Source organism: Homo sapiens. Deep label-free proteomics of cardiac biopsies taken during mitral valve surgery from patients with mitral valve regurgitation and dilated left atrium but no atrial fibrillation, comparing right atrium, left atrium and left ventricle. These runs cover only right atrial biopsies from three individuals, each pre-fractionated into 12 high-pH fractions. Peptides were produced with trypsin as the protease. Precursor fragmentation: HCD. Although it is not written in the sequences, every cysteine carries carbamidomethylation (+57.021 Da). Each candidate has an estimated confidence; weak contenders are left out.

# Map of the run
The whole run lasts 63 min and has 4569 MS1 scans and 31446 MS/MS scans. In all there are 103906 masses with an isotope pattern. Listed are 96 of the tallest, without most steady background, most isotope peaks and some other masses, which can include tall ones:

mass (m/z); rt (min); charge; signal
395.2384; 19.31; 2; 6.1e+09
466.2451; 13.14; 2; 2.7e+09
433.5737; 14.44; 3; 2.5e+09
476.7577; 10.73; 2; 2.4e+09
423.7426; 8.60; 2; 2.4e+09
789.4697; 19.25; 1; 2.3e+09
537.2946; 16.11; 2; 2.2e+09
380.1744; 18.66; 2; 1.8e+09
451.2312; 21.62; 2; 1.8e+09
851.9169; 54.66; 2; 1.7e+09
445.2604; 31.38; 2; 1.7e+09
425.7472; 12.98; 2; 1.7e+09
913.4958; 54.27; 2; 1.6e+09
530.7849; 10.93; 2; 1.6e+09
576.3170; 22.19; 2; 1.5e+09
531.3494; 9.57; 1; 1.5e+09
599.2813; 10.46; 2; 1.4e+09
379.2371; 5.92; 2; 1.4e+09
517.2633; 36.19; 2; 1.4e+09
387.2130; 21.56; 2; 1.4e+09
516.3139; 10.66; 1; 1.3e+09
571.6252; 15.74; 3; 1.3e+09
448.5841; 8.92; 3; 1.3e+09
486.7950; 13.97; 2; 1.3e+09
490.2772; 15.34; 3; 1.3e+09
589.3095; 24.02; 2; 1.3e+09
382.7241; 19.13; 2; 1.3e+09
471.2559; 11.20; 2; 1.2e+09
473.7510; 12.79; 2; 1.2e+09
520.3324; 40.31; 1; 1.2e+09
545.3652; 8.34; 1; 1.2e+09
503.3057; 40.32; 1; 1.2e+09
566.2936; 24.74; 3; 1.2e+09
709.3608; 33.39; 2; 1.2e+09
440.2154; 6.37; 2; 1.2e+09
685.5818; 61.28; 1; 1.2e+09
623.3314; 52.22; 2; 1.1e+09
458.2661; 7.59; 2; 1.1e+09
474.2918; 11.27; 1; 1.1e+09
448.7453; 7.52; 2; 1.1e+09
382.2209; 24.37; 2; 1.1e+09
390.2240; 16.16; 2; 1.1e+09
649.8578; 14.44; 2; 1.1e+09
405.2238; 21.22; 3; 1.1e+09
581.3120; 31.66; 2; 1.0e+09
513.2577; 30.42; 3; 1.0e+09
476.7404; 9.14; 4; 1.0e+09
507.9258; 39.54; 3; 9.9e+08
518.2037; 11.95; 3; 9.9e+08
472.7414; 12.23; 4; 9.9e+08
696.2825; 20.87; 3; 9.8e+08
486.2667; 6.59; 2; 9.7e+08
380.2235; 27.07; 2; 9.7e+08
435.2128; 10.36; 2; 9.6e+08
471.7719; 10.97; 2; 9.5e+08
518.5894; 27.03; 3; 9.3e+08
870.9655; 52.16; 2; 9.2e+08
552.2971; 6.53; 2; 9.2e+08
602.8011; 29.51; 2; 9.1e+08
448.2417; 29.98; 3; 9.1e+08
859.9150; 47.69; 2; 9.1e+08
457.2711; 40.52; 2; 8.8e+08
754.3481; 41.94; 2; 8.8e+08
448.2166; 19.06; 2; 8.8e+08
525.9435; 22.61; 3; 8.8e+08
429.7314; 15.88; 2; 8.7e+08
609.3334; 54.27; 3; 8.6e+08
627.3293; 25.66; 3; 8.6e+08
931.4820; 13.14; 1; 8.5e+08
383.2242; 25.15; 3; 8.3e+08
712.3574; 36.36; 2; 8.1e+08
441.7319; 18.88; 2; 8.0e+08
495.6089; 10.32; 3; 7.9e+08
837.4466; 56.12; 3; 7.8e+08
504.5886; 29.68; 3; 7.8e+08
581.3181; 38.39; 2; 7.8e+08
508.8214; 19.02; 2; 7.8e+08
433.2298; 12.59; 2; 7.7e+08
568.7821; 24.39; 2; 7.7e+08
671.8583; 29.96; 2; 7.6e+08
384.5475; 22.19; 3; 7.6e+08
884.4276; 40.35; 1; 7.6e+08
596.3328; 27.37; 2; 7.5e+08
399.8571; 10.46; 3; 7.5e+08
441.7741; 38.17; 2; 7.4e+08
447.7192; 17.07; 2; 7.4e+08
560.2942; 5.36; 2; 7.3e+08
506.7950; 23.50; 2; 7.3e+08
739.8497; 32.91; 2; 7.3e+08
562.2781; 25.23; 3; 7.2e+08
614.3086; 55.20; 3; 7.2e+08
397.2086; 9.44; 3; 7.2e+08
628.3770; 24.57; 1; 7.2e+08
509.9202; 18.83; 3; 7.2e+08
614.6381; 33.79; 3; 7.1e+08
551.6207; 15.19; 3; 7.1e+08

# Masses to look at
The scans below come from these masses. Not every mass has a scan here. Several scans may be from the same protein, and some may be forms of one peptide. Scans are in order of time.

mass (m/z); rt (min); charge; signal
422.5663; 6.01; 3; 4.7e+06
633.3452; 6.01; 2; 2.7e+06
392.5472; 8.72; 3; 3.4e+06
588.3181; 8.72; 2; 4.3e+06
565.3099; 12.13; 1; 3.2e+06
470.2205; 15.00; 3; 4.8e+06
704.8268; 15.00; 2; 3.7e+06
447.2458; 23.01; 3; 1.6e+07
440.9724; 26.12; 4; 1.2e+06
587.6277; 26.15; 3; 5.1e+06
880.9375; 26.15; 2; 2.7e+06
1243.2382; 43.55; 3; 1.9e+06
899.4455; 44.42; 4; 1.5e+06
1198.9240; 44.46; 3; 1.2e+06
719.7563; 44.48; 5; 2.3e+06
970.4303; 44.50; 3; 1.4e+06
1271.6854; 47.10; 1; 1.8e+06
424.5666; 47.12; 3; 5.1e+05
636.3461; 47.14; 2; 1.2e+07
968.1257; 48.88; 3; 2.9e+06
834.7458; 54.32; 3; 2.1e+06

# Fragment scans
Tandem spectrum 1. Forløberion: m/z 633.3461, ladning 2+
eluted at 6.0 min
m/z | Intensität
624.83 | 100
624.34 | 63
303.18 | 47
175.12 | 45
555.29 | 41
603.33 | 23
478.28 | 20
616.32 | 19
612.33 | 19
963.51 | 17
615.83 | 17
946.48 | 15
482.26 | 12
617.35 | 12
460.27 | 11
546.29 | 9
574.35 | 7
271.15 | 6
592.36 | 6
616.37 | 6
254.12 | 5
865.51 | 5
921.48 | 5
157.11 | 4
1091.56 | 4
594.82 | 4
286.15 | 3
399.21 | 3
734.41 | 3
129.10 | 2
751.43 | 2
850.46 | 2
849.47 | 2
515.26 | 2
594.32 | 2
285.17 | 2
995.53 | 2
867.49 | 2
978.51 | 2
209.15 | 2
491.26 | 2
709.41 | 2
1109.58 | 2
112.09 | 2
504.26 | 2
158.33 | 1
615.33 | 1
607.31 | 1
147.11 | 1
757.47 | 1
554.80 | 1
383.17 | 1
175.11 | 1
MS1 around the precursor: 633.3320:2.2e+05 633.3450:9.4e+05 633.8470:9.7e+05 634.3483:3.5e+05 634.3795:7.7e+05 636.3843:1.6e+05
Call: NRQPVRPDQR, probability 98%
Protein: Striated muscle preferentially expressed protein kinase (SPEG, Q15772)
Explained peaks: 624.83 precursor-NH3^2+, 624.34 precursor-H2O^2+, 303.18 y2, 175.12 y1, 963.51 b8, 946.48 b8-NH3, 482.26 b8^2+, 546.29 b9^2+, 271.15 b2, 254.12 b2-NH3, 157.11 y1-H2O, 1091.56 b9, 286.15 y2-NH3, 399.21 b3, 734.41 b6-NH3, 751.43 b6, 850.46 y7-NH3, 849.47 y7-H2O, 515.26 y4, 285.17 y2-H2O, 995.53 y8, 867.49 y7, 978.51 y8-NH3, 112.09 immonium R-NH3

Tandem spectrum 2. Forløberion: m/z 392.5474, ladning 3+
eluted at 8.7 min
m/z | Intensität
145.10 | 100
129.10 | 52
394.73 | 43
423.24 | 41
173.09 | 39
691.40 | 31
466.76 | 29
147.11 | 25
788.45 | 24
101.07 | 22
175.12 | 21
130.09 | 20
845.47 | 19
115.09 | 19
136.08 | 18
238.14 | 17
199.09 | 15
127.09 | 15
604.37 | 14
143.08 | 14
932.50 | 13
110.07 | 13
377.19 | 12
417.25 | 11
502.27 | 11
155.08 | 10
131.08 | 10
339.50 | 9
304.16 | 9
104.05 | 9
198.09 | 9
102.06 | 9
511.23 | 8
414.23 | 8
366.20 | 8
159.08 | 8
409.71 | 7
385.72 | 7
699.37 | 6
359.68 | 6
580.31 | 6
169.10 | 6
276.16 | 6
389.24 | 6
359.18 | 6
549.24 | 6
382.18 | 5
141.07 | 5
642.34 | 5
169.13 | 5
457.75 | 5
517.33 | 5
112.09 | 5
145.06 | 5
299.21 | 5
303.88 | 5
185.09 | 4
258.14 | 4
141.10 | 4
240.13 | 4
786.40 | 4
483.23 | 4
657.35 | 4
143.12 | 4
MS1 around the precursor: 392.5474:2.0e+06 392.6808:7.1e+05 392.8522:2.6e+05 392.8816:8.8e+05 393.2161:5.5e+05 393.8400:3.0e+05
Call: TAASGPSSKLEK, probability 99%
Protein: Striated muscle preferentially expressed protein kinase (SPEG, Q15772)
Explained peaks: 145.10 a2, 129.10 y1-H2O, 394.73 y7^2+, 423.24 y8^2+, 173.09 b2, 691.40 y6, 466.76 y9^2+, 147.11 y1, 788.45 y7, 130.09 y1-NH3, 845.47 y8, 115.09 AA-CO internal, 604.37 y5, 143.08 AA internal, 932.50 y9, 502.27 y10^2+, 155.08 b2-H2O, 131.08 AS-CO internal, 102.06 immonium E, 414.23 y8-H2O^2+, 159.08 AS internal, 385.72 y7-H2O^2+, 276.16 y2, 389.24 y3, 141.07 AS-H2O internal, 642.34 PSSKLE internal, 457.75 y9-H2O^2+, 517.33 y4, 145.06 SG internal, 185.09 PS internal, 258.14 y2-H2O

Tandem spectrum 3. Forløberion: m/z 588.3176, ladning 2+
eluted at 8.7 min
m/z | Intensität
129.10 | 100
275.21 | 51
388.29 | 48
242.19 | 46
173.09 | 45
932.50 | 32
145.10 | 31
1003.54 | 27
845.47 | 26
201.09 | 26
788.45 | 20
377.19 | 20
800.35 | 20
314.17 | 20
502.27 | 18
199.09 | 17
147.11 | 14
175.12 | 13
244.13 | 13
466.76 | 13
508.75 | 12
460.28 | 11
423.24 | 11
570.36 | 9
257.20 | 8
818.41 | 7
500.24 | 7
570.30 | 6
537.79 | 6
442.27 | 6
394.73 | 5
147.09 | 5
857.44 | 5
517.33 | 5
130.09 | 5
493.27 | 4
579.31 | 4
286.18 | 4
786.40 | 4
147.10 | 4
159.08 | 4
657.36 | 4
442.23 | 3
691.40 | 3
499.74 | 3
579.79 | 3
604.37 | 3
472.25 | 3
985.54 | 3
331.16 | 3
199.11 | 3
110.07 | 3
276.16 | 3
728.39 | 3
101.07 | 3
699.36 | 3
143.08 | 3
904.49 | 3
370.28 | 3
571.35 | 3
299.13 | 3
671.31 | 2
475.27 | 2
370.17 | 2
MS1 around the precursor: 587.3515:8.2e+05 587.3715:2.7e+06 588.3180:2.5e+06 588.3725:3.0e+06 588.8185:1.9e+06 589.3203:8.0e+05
The same neutral mass as scan 2, at another charge and at about the same time. Shared peaks include that scan's y6, y7, y7^2+, y8, y8^2+, y9, y9^2+ and y10^2+.
Call: TAASGPSSKLEK, probability 99%
Protein: Striated muscle preferentially expressed protein kinase (SPEG, Q15772)
Explained peaks: 129.10 y1-H2O, 173.09 b2, 932.50 y9, 145.10 a2, 1003.54 y10, 845.47 y8, 788.45 y7, 502.27 y10^2+, 147.11 y1, 244.13 b3, 466.76 y9^2+, 423.24 y8^2+, 537.79 y11^2+, 394.73 y7^2+, 517.33 y4, 130.09 y1-NH3, 493.27 y10-H2O^2+, 579.31 precursor-H2O^2+, 442.23 b10-NH3^2+, 691.40 y6, 604.37 y5, 985.54 y10-H2O, 331.16 b4, 276.16 y2, 370.17 b5-H2O

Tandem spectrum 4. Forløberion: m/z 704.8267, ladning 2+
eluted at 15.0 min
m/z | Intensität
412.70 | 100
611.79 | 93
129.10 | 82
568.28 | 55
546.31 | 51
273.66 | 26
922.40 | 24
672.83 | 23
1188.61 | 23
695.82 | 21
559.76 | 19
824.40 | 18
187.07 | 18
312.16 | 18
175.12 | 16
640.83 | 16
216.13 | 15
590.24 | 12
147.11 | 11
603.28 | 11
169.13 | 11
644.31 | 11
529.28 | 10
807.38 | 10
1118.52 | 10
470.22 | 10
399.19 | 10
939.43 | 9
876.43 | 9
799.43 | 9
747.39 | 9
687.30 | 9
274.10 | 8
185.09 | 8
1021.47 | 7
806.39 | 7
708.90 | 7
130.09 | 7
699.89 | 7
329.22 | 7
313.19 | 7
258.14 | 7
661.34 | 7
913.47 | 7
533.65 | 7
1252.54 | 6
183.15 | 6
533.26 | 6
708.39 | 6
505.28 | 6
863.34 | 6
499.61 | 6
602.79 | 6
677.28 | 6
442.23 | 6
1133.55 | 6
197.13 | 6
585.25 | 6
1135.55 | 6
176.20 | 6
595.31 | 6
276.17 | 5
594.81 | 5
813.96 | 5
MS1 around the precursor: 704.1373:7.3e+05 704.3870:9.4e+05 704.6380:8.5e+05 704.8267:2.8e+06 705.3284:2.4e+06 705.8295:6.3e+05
Call: GESPVDYDGGRTR, probability 99%
Protein: Protein disulfide-isomerase A6 (PDIA6, Q15084)
Explained peaks: 412.70 y7^2+, 611.79 y11^2+, 568.28 y10^2+, 546.31 y5, 922.40 y8-NH3, 695.82 precursor-H2O^2+, 559.76 y10-NH3^2+, 824.40 y7, 187.07 b2, 312.16 PVD internal, 175.12 y1, 590.24 PVDYD internal, 603.28 y11-NH3^2+, 169.13 PV-CO internal, 644.31 y6-NH3, 529.28 y5-NH3, 807.38 y7-NH3, 1118.52 y10-NH3, 470.22 b5, 399.19 SPVD internal, 939.43 y8, 274.10 b3, 185.09 SP internal, 1021.47 y9-NH3, 806.39 y7-H2O, 661.34 y6, 863.34 b8, 602.79 y11-H2O^2+, 442.23 a5, 197.13 PV internal, 585.25 b6, 1135.55 y10, 276.17 y2

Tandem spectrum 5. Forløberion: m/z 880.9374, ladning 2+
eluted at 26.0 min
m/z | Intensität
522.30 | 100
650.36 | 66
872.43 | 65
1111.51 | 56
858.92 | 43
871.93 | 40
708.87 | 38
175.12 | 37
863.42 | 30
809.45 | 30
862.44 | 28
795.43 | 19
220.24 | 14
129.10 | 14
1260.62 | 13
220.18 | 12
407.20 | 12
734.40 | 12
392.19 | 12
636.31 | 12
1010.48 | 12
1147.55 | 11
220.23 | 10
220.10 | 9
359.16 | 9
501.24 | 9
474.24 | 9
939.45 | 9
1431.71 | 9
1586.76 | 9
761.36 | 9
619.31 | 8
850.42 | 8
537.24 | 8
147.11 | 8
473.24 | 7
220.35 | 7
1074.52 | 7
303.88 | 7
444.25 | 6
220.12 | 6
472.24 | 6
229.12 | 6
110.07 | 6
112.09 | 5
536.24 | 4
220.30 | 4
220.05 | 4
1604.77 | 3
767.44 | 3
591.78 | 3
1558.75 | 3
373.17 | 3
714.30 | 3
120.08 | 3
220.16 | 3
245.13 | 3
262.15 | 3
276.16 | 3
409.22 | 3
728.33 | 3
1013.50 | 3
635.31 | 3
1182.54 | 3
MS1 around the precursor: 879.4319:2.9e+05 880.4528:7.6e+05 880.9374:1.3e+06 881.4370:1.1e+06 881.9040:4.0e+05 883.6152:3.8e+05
Call: TQDRLHASSDAFSGLR, probability 99%
Protein: Coiled-coil domain-containing protein 141 (CCDC141, Q6ZP82)
Explained peaks: 650.36 y6, 872.43 precursor-NH3^2+, 1111.51 b10, 871.93 precursor-H2O^2+, 708.87 y13^2+, 175.12 y1, 1260.62 y12, 1010.48 y10, 1147.55 y11, 501.24 b4, 939.45 y9, 1586.76 b15, 473.24 a4, 110.07 immonium H, 112.09 immonium R-NH3, 591.78 b11^2+, 1558.75 a15, 120.08 immonium F, 409.22 LHAS internal, 728.33 b14-H2O^2+, 1182.54 b11

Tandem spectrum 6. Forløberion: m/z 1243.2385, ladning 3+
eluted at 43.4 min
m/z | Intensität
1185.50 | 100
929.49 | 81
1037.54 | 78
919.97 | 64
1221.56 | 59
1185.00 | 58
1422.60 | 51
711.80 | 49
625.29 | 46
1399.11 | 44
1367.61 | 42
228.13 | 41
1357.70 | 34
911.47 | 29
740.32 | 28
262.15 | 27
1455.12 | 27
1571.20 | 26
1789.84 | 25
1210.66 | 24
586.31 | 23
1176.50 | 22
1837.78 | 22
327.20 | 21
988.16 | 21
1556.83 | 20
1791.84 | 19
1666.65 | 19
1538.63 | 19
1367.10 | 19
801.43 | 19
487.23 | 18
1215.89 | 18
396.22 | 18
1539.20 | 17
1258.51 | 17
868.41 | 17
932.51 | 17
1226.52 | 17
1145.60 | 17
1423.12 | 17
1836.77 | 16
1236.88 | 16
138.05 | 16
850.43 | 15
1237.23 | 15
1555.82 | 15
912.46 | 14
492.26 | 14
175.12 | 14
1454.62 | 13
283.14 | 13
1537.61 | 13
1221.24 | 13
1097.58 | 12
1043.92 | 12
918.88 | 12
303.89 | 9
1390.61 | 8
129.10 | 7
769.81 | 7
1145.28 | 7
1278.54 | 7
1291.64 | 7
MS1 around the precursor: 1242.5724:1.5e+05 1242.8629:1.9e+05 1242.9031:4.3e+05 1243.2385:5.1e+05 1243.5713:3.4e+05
Call: LNVCVSKQPAIM(ox)PGQSYGLEDGSCSYKDFSESR selected as M+2, probability 99%
Protein: Heterogeneous nuclear ribonucleoprotein L (HNRNPL, P14866)
Explained peaks: 1185.50 y21^2+ iso1, 929.49 b8, 1221.56 precursor-CH4SO^3+ iso1, 1185.00 y21^2+, 1422.60 y12, 711.80 y12^2+, 625.29 y5, 1399.11 y25^2+, 228.13 b2, 1357.70 b12, 911.47 b8-H2O, 740.32 y6, 262.15 y2, 1455.12 y26-NH3^2+ iso1, 1210.66 b11, 586.31 b5, 1176.50 y21-NH3^2+, 1837.78 y16 iso1, 327.20 b3, 1666.65 y14, 1367.10 y25-CH4SO^2+, 801.43 b7, 487.23 b4, 1258.51 y22^2+, 868.41 y7, 1226.52 y22-CH4SO^2+, 1836.77 y16, 1236.88 precursor-NH3^3+, 912.46 b8-NH3, 175.12 y1, 1454.62 y26-NH3^2+, 283.14 PGQ internal, 1537.61 y13, 1221.24 precursor-CH4SO^3+, 1097.58 b10, 1043.92 y18^2+, 918.88 y16^2+, 1390.61 y25-NH3^2+, 1278.54 y10

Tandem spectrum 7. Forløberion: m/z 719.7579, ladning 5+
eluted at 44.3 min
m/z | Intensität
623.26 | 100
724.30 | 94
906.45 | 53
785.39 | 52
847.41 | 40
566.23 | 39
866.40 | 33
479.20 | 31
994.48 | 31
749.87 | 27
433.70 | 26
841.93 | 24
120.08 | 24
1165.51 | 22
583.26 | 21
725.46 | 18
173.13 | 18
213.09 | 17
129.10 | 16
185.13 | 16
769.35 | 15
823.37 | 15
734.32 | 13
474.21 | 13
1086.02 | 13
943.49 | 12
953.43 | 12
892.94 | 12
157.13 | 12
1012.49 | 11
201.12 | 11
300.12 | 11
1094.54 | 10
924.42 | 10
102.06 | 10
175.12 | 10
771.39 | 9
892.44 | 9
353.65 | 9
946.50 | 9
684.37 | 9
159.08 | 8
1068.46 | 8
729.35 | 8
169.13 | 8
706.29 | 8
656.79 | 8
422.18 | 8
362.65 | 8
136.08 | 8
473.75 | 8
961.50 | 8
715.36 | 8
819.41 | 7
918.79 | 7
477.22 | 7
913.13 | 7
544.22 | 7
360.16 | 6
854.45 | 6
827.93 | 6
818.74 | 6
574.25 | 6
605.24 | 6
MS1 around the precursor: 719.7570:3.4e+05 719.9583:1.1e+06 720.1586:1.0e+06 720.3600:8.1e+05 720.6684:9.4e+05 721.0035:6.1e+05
Call: IAEDDGKPRPAFSNALEPDFKATSITVTGSGSCR, probability 99%
Protein: Dystroglycan 1 (DAG1, Q14118)
Explained peaks: 623.26 y6, 724.30 y7, 906.45 b17^2+, 785.39 b15^2+, 566.23 y5, 479.20 y4, 749.87 b14^2+, 841.93 b16^2+, 120.08 immonium F, 173.13 SI-CO internal, 213.09 PD internal, 185.13 b2, 823.37 y8, 1086.02 b20^2+, 892.94 y17^2+ iso1, 157.13 a2, 1012.49 b19^2+, 201.12 SI internal, 1094.54 y31^3+, 924.42 y9, 102.06 immonium E, 175.12 y1, 892.44 y17^2+, 353.65 y7-H2O^2+, 159.08 TG internal, 729.35 b7, 706.29 y7-H2O, 422.18 y3, 362.65 y7^2+, 544.22 b5, 360.16 PDF internal, 605.24 y6-H2O

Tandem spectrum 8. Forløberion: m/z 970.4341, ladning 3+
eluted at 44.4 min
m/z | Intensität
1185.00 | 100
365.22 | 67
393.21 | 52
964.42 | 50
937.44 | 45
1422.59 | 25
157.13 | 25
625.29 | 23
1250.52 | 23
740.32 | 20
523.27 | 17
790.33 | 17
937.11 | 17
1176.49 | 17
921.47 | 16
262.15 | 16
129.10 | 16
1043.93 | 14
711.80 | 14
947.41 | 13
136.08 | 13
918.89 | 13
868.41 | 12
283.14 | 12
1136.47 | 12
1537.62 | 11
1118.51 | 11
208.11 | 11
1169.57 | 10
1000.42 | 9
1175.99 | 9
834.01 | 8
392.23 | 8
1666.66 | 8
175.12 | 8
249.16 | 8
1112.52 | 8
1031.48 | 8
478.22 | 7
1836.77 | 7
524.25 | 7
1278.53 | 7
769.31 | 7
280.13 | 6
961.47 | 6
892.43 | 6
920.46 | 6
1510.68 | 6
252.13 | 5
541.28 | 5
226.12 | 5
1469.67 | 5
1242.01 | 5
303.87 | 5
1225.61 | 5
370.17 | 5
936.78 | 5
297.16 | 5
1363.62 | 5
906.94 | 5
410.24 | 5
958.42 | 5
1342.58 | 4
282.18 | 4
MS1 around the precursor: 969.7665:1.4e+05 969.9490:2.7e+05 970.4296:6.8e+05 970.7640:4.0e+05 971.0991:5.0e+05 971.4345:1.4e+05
Call: QPAIMPGQSYGLEDGSCSYKDFSESR, probability 99%
Protein: Heterogeneous nuclear ribonucleoprotein L (HNRNPL, P14866)
Explained peaks: 1185.00 y21^2+, 393.21 b4-NH3, 964.42 precursor-H2O^3+, 1422.59 y12, 625.29 y5, 1250.52 y22^2+, 740.32 y6, 523.27 b5-H2O, 1176.49 y21-NH3^2+, 262.15 y2, 1043.93 y18^2+, 711.80 y12^2+, 136.08 immonium Y, 918.89 y16^2+, 868.41 y7, 283.14 PGQ internal, 1136.47 y20^2+, 1537.62 y13, 1118.51 y9, 208.11 b2-H2O, 1000.42 y17^2+, 1175.99 y21-H2O^2+, 392.23 b4-H2O, 1666.66 y14, 175.12 y1, 1112.52 b11-H2O, 1031.48 y8, 478.22 y4, 1836.77 y16, 524.25 b5-NH3, 1278.53 y10, 769.31 y13^2+, 280.13 b3-NH3, 892.43 b9-H2O, 541.28 b5, 226.12 b2, 1469.67 b14-H2O, 1242.01 y22-NH3^2+, 1225.61 b12-H2O, 370.17 PGQS internal, 297.16 b3, 410.24 b4, 1342.58 y24^2+, 282.18 PAI internal

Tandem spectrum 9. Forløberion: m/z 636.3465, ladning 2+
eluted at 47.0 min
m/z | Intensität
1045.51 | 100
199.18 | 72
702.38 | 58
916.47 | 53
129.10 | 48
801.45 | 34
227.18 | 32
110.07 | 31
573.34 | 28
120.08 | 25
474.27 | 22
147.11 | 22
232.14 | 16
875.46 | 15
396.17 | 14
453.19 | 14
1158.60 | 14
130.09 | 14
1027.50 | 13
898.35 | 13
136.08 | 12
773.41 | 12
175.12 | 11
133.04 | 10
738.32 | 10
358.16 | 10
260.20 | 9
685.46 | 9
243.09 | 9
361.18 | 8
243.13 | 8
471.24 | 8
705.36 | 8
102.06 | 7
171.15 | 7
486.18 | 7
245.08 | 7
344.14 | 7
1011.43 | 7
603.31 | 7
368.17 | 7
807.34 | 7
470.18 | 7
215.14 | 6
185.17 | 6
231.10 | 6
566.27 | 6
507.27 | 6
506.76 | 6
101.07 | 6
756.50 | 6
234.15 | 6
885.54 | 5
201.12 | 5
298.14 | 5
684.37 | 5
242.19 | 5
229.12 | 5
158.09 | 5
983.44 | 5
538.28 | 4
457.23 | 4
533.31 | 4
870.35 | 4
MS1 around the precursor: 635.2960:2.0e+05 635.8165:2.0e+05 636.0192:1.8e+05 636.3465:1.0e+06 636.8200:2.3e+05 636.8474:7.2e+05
Call: LLEDVEVLEGR, probability 99%
Protein: Striated muscle preferentially expressed protein kinase (SPEG, Q15772)
Explained peaks: 1045.51 y9, 199.18 a2, 702.38 y6, 916.47 y8, 801.45 y7, 227.18 b2, 573.34 y5, 474.27 y4, 232.14 y2, 1158.60 y10, 1027.50 y9-H2O, 175.12 y1, 358.16 LED internal, 361.18 y3, 243.13 LE internal, 471.24 b4, 102.06 immonium E, 245.08 ED internal, 344.14 EDV internal, 215.14 LE-CO internal, 201.12 VE-CO internal, 684.37 y6-H2O, 229.12 VE internal, 158.09 y1-NH3, 457.23 LEDV internal

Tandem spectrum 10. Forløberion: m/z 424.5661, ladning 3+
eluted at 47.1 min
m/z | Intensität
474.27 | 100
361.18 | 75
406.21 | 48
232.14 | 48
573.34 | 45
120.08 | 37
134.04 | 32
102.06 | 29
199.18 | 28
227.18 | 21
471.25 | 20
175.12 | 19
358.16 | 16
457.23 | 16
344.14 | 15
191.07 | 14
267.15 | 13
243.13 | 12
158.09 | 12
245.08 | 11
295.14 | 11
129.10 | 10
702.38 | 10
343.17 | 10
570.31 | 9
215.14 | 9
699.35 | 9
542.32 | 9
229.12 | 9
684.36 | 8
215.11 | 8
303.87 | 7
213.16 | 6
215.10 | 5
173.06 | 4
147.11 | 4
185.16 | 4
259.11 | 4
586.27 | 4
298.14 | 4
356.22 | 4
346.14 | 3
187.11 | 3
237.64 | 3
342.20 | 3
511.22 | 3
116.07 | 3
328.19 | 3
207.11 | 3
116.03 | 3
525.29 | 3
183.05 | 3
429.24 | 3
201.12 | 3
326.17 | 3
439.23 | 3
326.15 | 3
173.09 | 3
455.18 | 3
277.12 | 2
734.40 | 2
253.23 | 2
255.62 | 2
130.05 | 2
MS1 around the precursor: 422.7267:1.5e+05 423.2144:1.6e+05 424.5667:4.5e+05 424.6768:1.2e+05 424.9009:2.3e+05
The same neutral mass as scan 9, at another charge and at about the same time. Shared peaks include that scan's b2, b4, y1, y2, y3, y4, y5 and y6.
Call: LLEDVEVLEGR, probability 99%
Protein: Striated muscle preferentially expressed protein kinase (SPEG, Q15772)
Explained peaks: 474.27 y4, 361.18 y3, 232.14 y2, 573.34 y5, 102.06 immonium E, 199.18 a2, 227.18 b2, 471.25 b4, 175.12 y1, 358.16 LED internal, 457.23 LEDV internal, 344.14 EDV internal, 243.13 LE internal, 158.09 y1-NH3, 245.08 ED internal, 702.38 y6, 343.17 y3-H2O, 570.31 b5, 215.14 LE-CO internal, 699.35 b6, 542.32 a5, 229.12 VE internal, 684.36 y6-H2O, 215.11 y2-NH3, 213.16 VL internal, 215.10 DV internal, 185.16 VL-CO internal, 356.22 b3, 187.11 DV-CO internal, 237.64 y4^2+, 342.20 EVL internal, 328.19 VEV internal, 201.12 VE-CO internal

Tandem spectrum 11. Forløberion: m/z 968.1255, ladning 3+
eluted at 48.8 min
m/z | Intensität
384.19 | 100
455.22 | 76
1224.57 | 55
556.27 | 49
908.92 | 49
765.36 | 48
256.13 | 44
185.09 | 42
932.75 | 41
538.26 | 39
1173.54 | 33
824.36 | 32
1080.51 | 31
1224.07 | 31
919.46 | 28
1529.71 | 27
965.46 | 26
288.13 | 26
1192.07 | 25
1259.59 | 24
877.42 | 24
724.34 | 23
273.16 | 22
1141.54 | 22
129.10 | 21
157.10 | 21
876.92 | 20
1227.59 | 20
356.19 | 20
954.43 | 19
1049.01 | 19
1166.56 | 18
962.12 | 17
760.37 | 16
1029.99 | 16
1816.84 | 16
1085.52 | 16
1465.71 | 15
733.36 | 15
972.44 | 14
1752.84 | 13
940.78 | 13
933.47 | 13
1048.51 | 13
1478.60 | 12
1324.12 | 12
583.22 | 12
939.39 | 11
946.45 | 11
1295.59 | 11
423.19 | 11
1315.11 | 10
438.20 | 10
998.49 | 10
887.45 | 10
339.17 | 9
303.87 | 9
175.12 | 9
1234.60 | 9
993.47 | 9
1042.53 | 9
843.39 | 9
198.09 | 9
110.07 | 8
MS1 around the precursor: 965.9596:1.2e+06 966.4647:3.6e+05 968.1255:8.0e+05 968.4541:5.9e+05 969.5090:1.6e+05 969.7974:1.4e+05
Call: unassigned

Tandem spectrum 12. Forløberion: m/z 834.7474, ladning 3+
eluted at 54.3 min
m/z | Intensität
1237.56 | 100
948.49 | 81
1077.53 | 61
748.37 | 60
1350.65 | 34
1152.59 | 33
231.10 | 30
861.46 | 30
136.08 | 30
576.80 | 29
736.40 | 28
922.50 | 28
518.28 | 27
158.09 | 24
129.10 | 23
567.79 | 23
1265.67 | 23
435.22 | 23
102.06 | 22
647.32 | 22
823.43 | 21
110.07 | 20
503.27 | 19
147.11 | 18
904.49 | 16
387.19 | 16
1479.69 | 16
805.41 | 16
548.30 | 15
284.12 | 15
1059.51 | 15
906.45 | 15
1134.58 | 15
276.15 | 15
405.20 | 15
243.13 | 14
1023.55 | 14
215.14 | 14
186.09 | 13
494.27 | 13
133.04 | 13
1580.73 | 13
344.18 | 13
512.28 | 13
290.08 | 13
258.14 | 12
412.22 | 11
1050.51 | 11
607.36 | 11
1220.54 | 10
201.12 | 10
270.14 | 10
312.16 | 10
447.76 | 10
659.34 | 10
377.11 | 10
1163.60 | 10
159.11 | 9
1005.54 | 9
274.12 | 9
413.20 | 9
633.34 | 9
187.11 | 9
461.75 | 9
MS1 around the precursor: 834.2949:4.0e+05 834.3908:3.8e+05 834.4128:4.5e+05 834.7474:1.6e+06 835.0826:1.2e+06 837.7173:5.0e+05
Call: HKEVLESVTELCESLTELEEK, probability 99%
Protein: Coiled-coil domain-containing protein 141 (CCDC141, Q6ZP82)
Explained peaks: 1237.56 y10, 948.49 y8, 1077.53 y9, 748.37 y6, 1350.65 y11, 1152.59 b10, 231.10 TE internal, 861.46 y7, 576.80 b10^2+, 736.40 b6, 922.50 b8, 518.28 y4, 129.10 y1-H2O, 567.79 b10-H2O^2+, 1265.67 b11, 102.06 immonium E, 647.32 y5, 823.43 b7, 110.07 immonium H, 503.27 b9-H2O^2+, 147.11 y1, 904.49 b8-H2O, 387.19 y3-H2O, 1479.69 y12, 805.41 b7-H2O, 1059.51 y9-H2O, 1134.58 b10-H2O, 276.15 y2, 405.20 y3, 243.13 LE internal, 1023.55 b9, 215.14 LT internal, 494.27 b4, 133.04 immonium C(cam), 1580.73 y13, 344.18 TEL internal, 512.28 b9^2+, 290.08 CE internal, 258.14 y2-H2O, 412.22 b7^2+, 607.36 b5, 1220.54 y10-NH3, 201.12 VT internal, 377.11 CES internal, 159.11 SV-CO internal, 1005.54 b9-H2O, 274.12 LC internal, 633.34 b11^2+, 187.11 SV internal, 461.75 b8^2+

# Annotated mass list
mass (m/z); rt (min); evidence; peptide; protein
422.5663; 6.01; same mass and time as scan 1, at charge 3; NRQPVRPDQR; SPEG
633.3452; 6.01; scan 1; NRQPVRPDQR; SPEG
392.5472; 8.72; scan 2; TAASGPSSKLEK; SPEG
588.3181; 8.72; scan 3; TAASGPSSKLEK; SPEG
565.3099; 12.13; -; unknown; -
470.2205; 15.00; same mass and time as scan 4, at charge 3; GESPVDYDGGRTR; PDIA6
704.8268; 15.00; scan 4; GESPVDYDGGRTR; PDIA6
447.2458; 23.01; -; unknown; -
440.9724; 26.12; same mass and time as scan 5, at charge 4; TQDRLHASSDAFSGLR; CCDC141
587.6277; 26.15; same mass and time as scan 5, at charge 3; TQDRLHASSDAFSGLR; CCDC141
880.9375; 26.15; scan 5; TQDRLHASSDAFSGLR; CCDC141
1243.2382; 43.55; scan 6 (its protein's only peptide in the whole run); LNVCVSKQPAIM(ox)PGQSYGLEDGSCSYKDFSESR selected as M+2; HNRNPL (rests on one peptide)
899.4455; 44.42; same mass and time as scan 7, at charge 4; IAEDDGKPRPAFSNALEPDFKATSITVTGSGSCR; DAG1
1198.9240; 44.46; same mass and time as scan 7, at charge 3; IAEDDGKPRPAFSNALEPDFKATSITVTGSGSCR; DAG1
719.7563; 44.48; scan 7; IAEDDGKPRPAFSNALEPDFKATSITVTGSGSCR; DAG1
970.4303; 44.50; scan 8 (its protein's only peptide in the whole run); QPAIMPGQSYGLEDGSCSYKDFSESR; HNRNPL (rests on one peptide)
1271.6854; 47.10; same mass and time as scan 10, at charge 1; LLEDVEVLEGR; SPEG
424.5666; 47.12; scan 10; LLEDVEVLEGR; SPEG
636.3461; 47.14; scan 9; LLEDVEVLEGR; SPEG
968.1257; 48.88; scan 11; unknown; -
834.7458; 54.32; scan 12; HKEVLESVTELCESLTELEEK; CCDC141

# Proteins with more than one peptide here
- Scans 1, 2, 3, 9 and 10: 3 peptides of Striated muscle preferentially expressed protein kinase (SPEG, Q15772). These scans cover residues 905-914, 1069-1079 and 1158-1169 of its 3267 residues.
- Scans 5 and 12: 2 peptides of Coiled-coil domain-containing protein 141 (CCDC141, Q6ZP82). These scans cover residues 1097-1117 and 1358-1373 of its 1530 residues.
- Scans 6 and 8: 2 peptides of Heterogeneous nuclear ribonucleoprotein L (HNRNPL, P14866). These scans cover residues 449-481 of its 589 residues.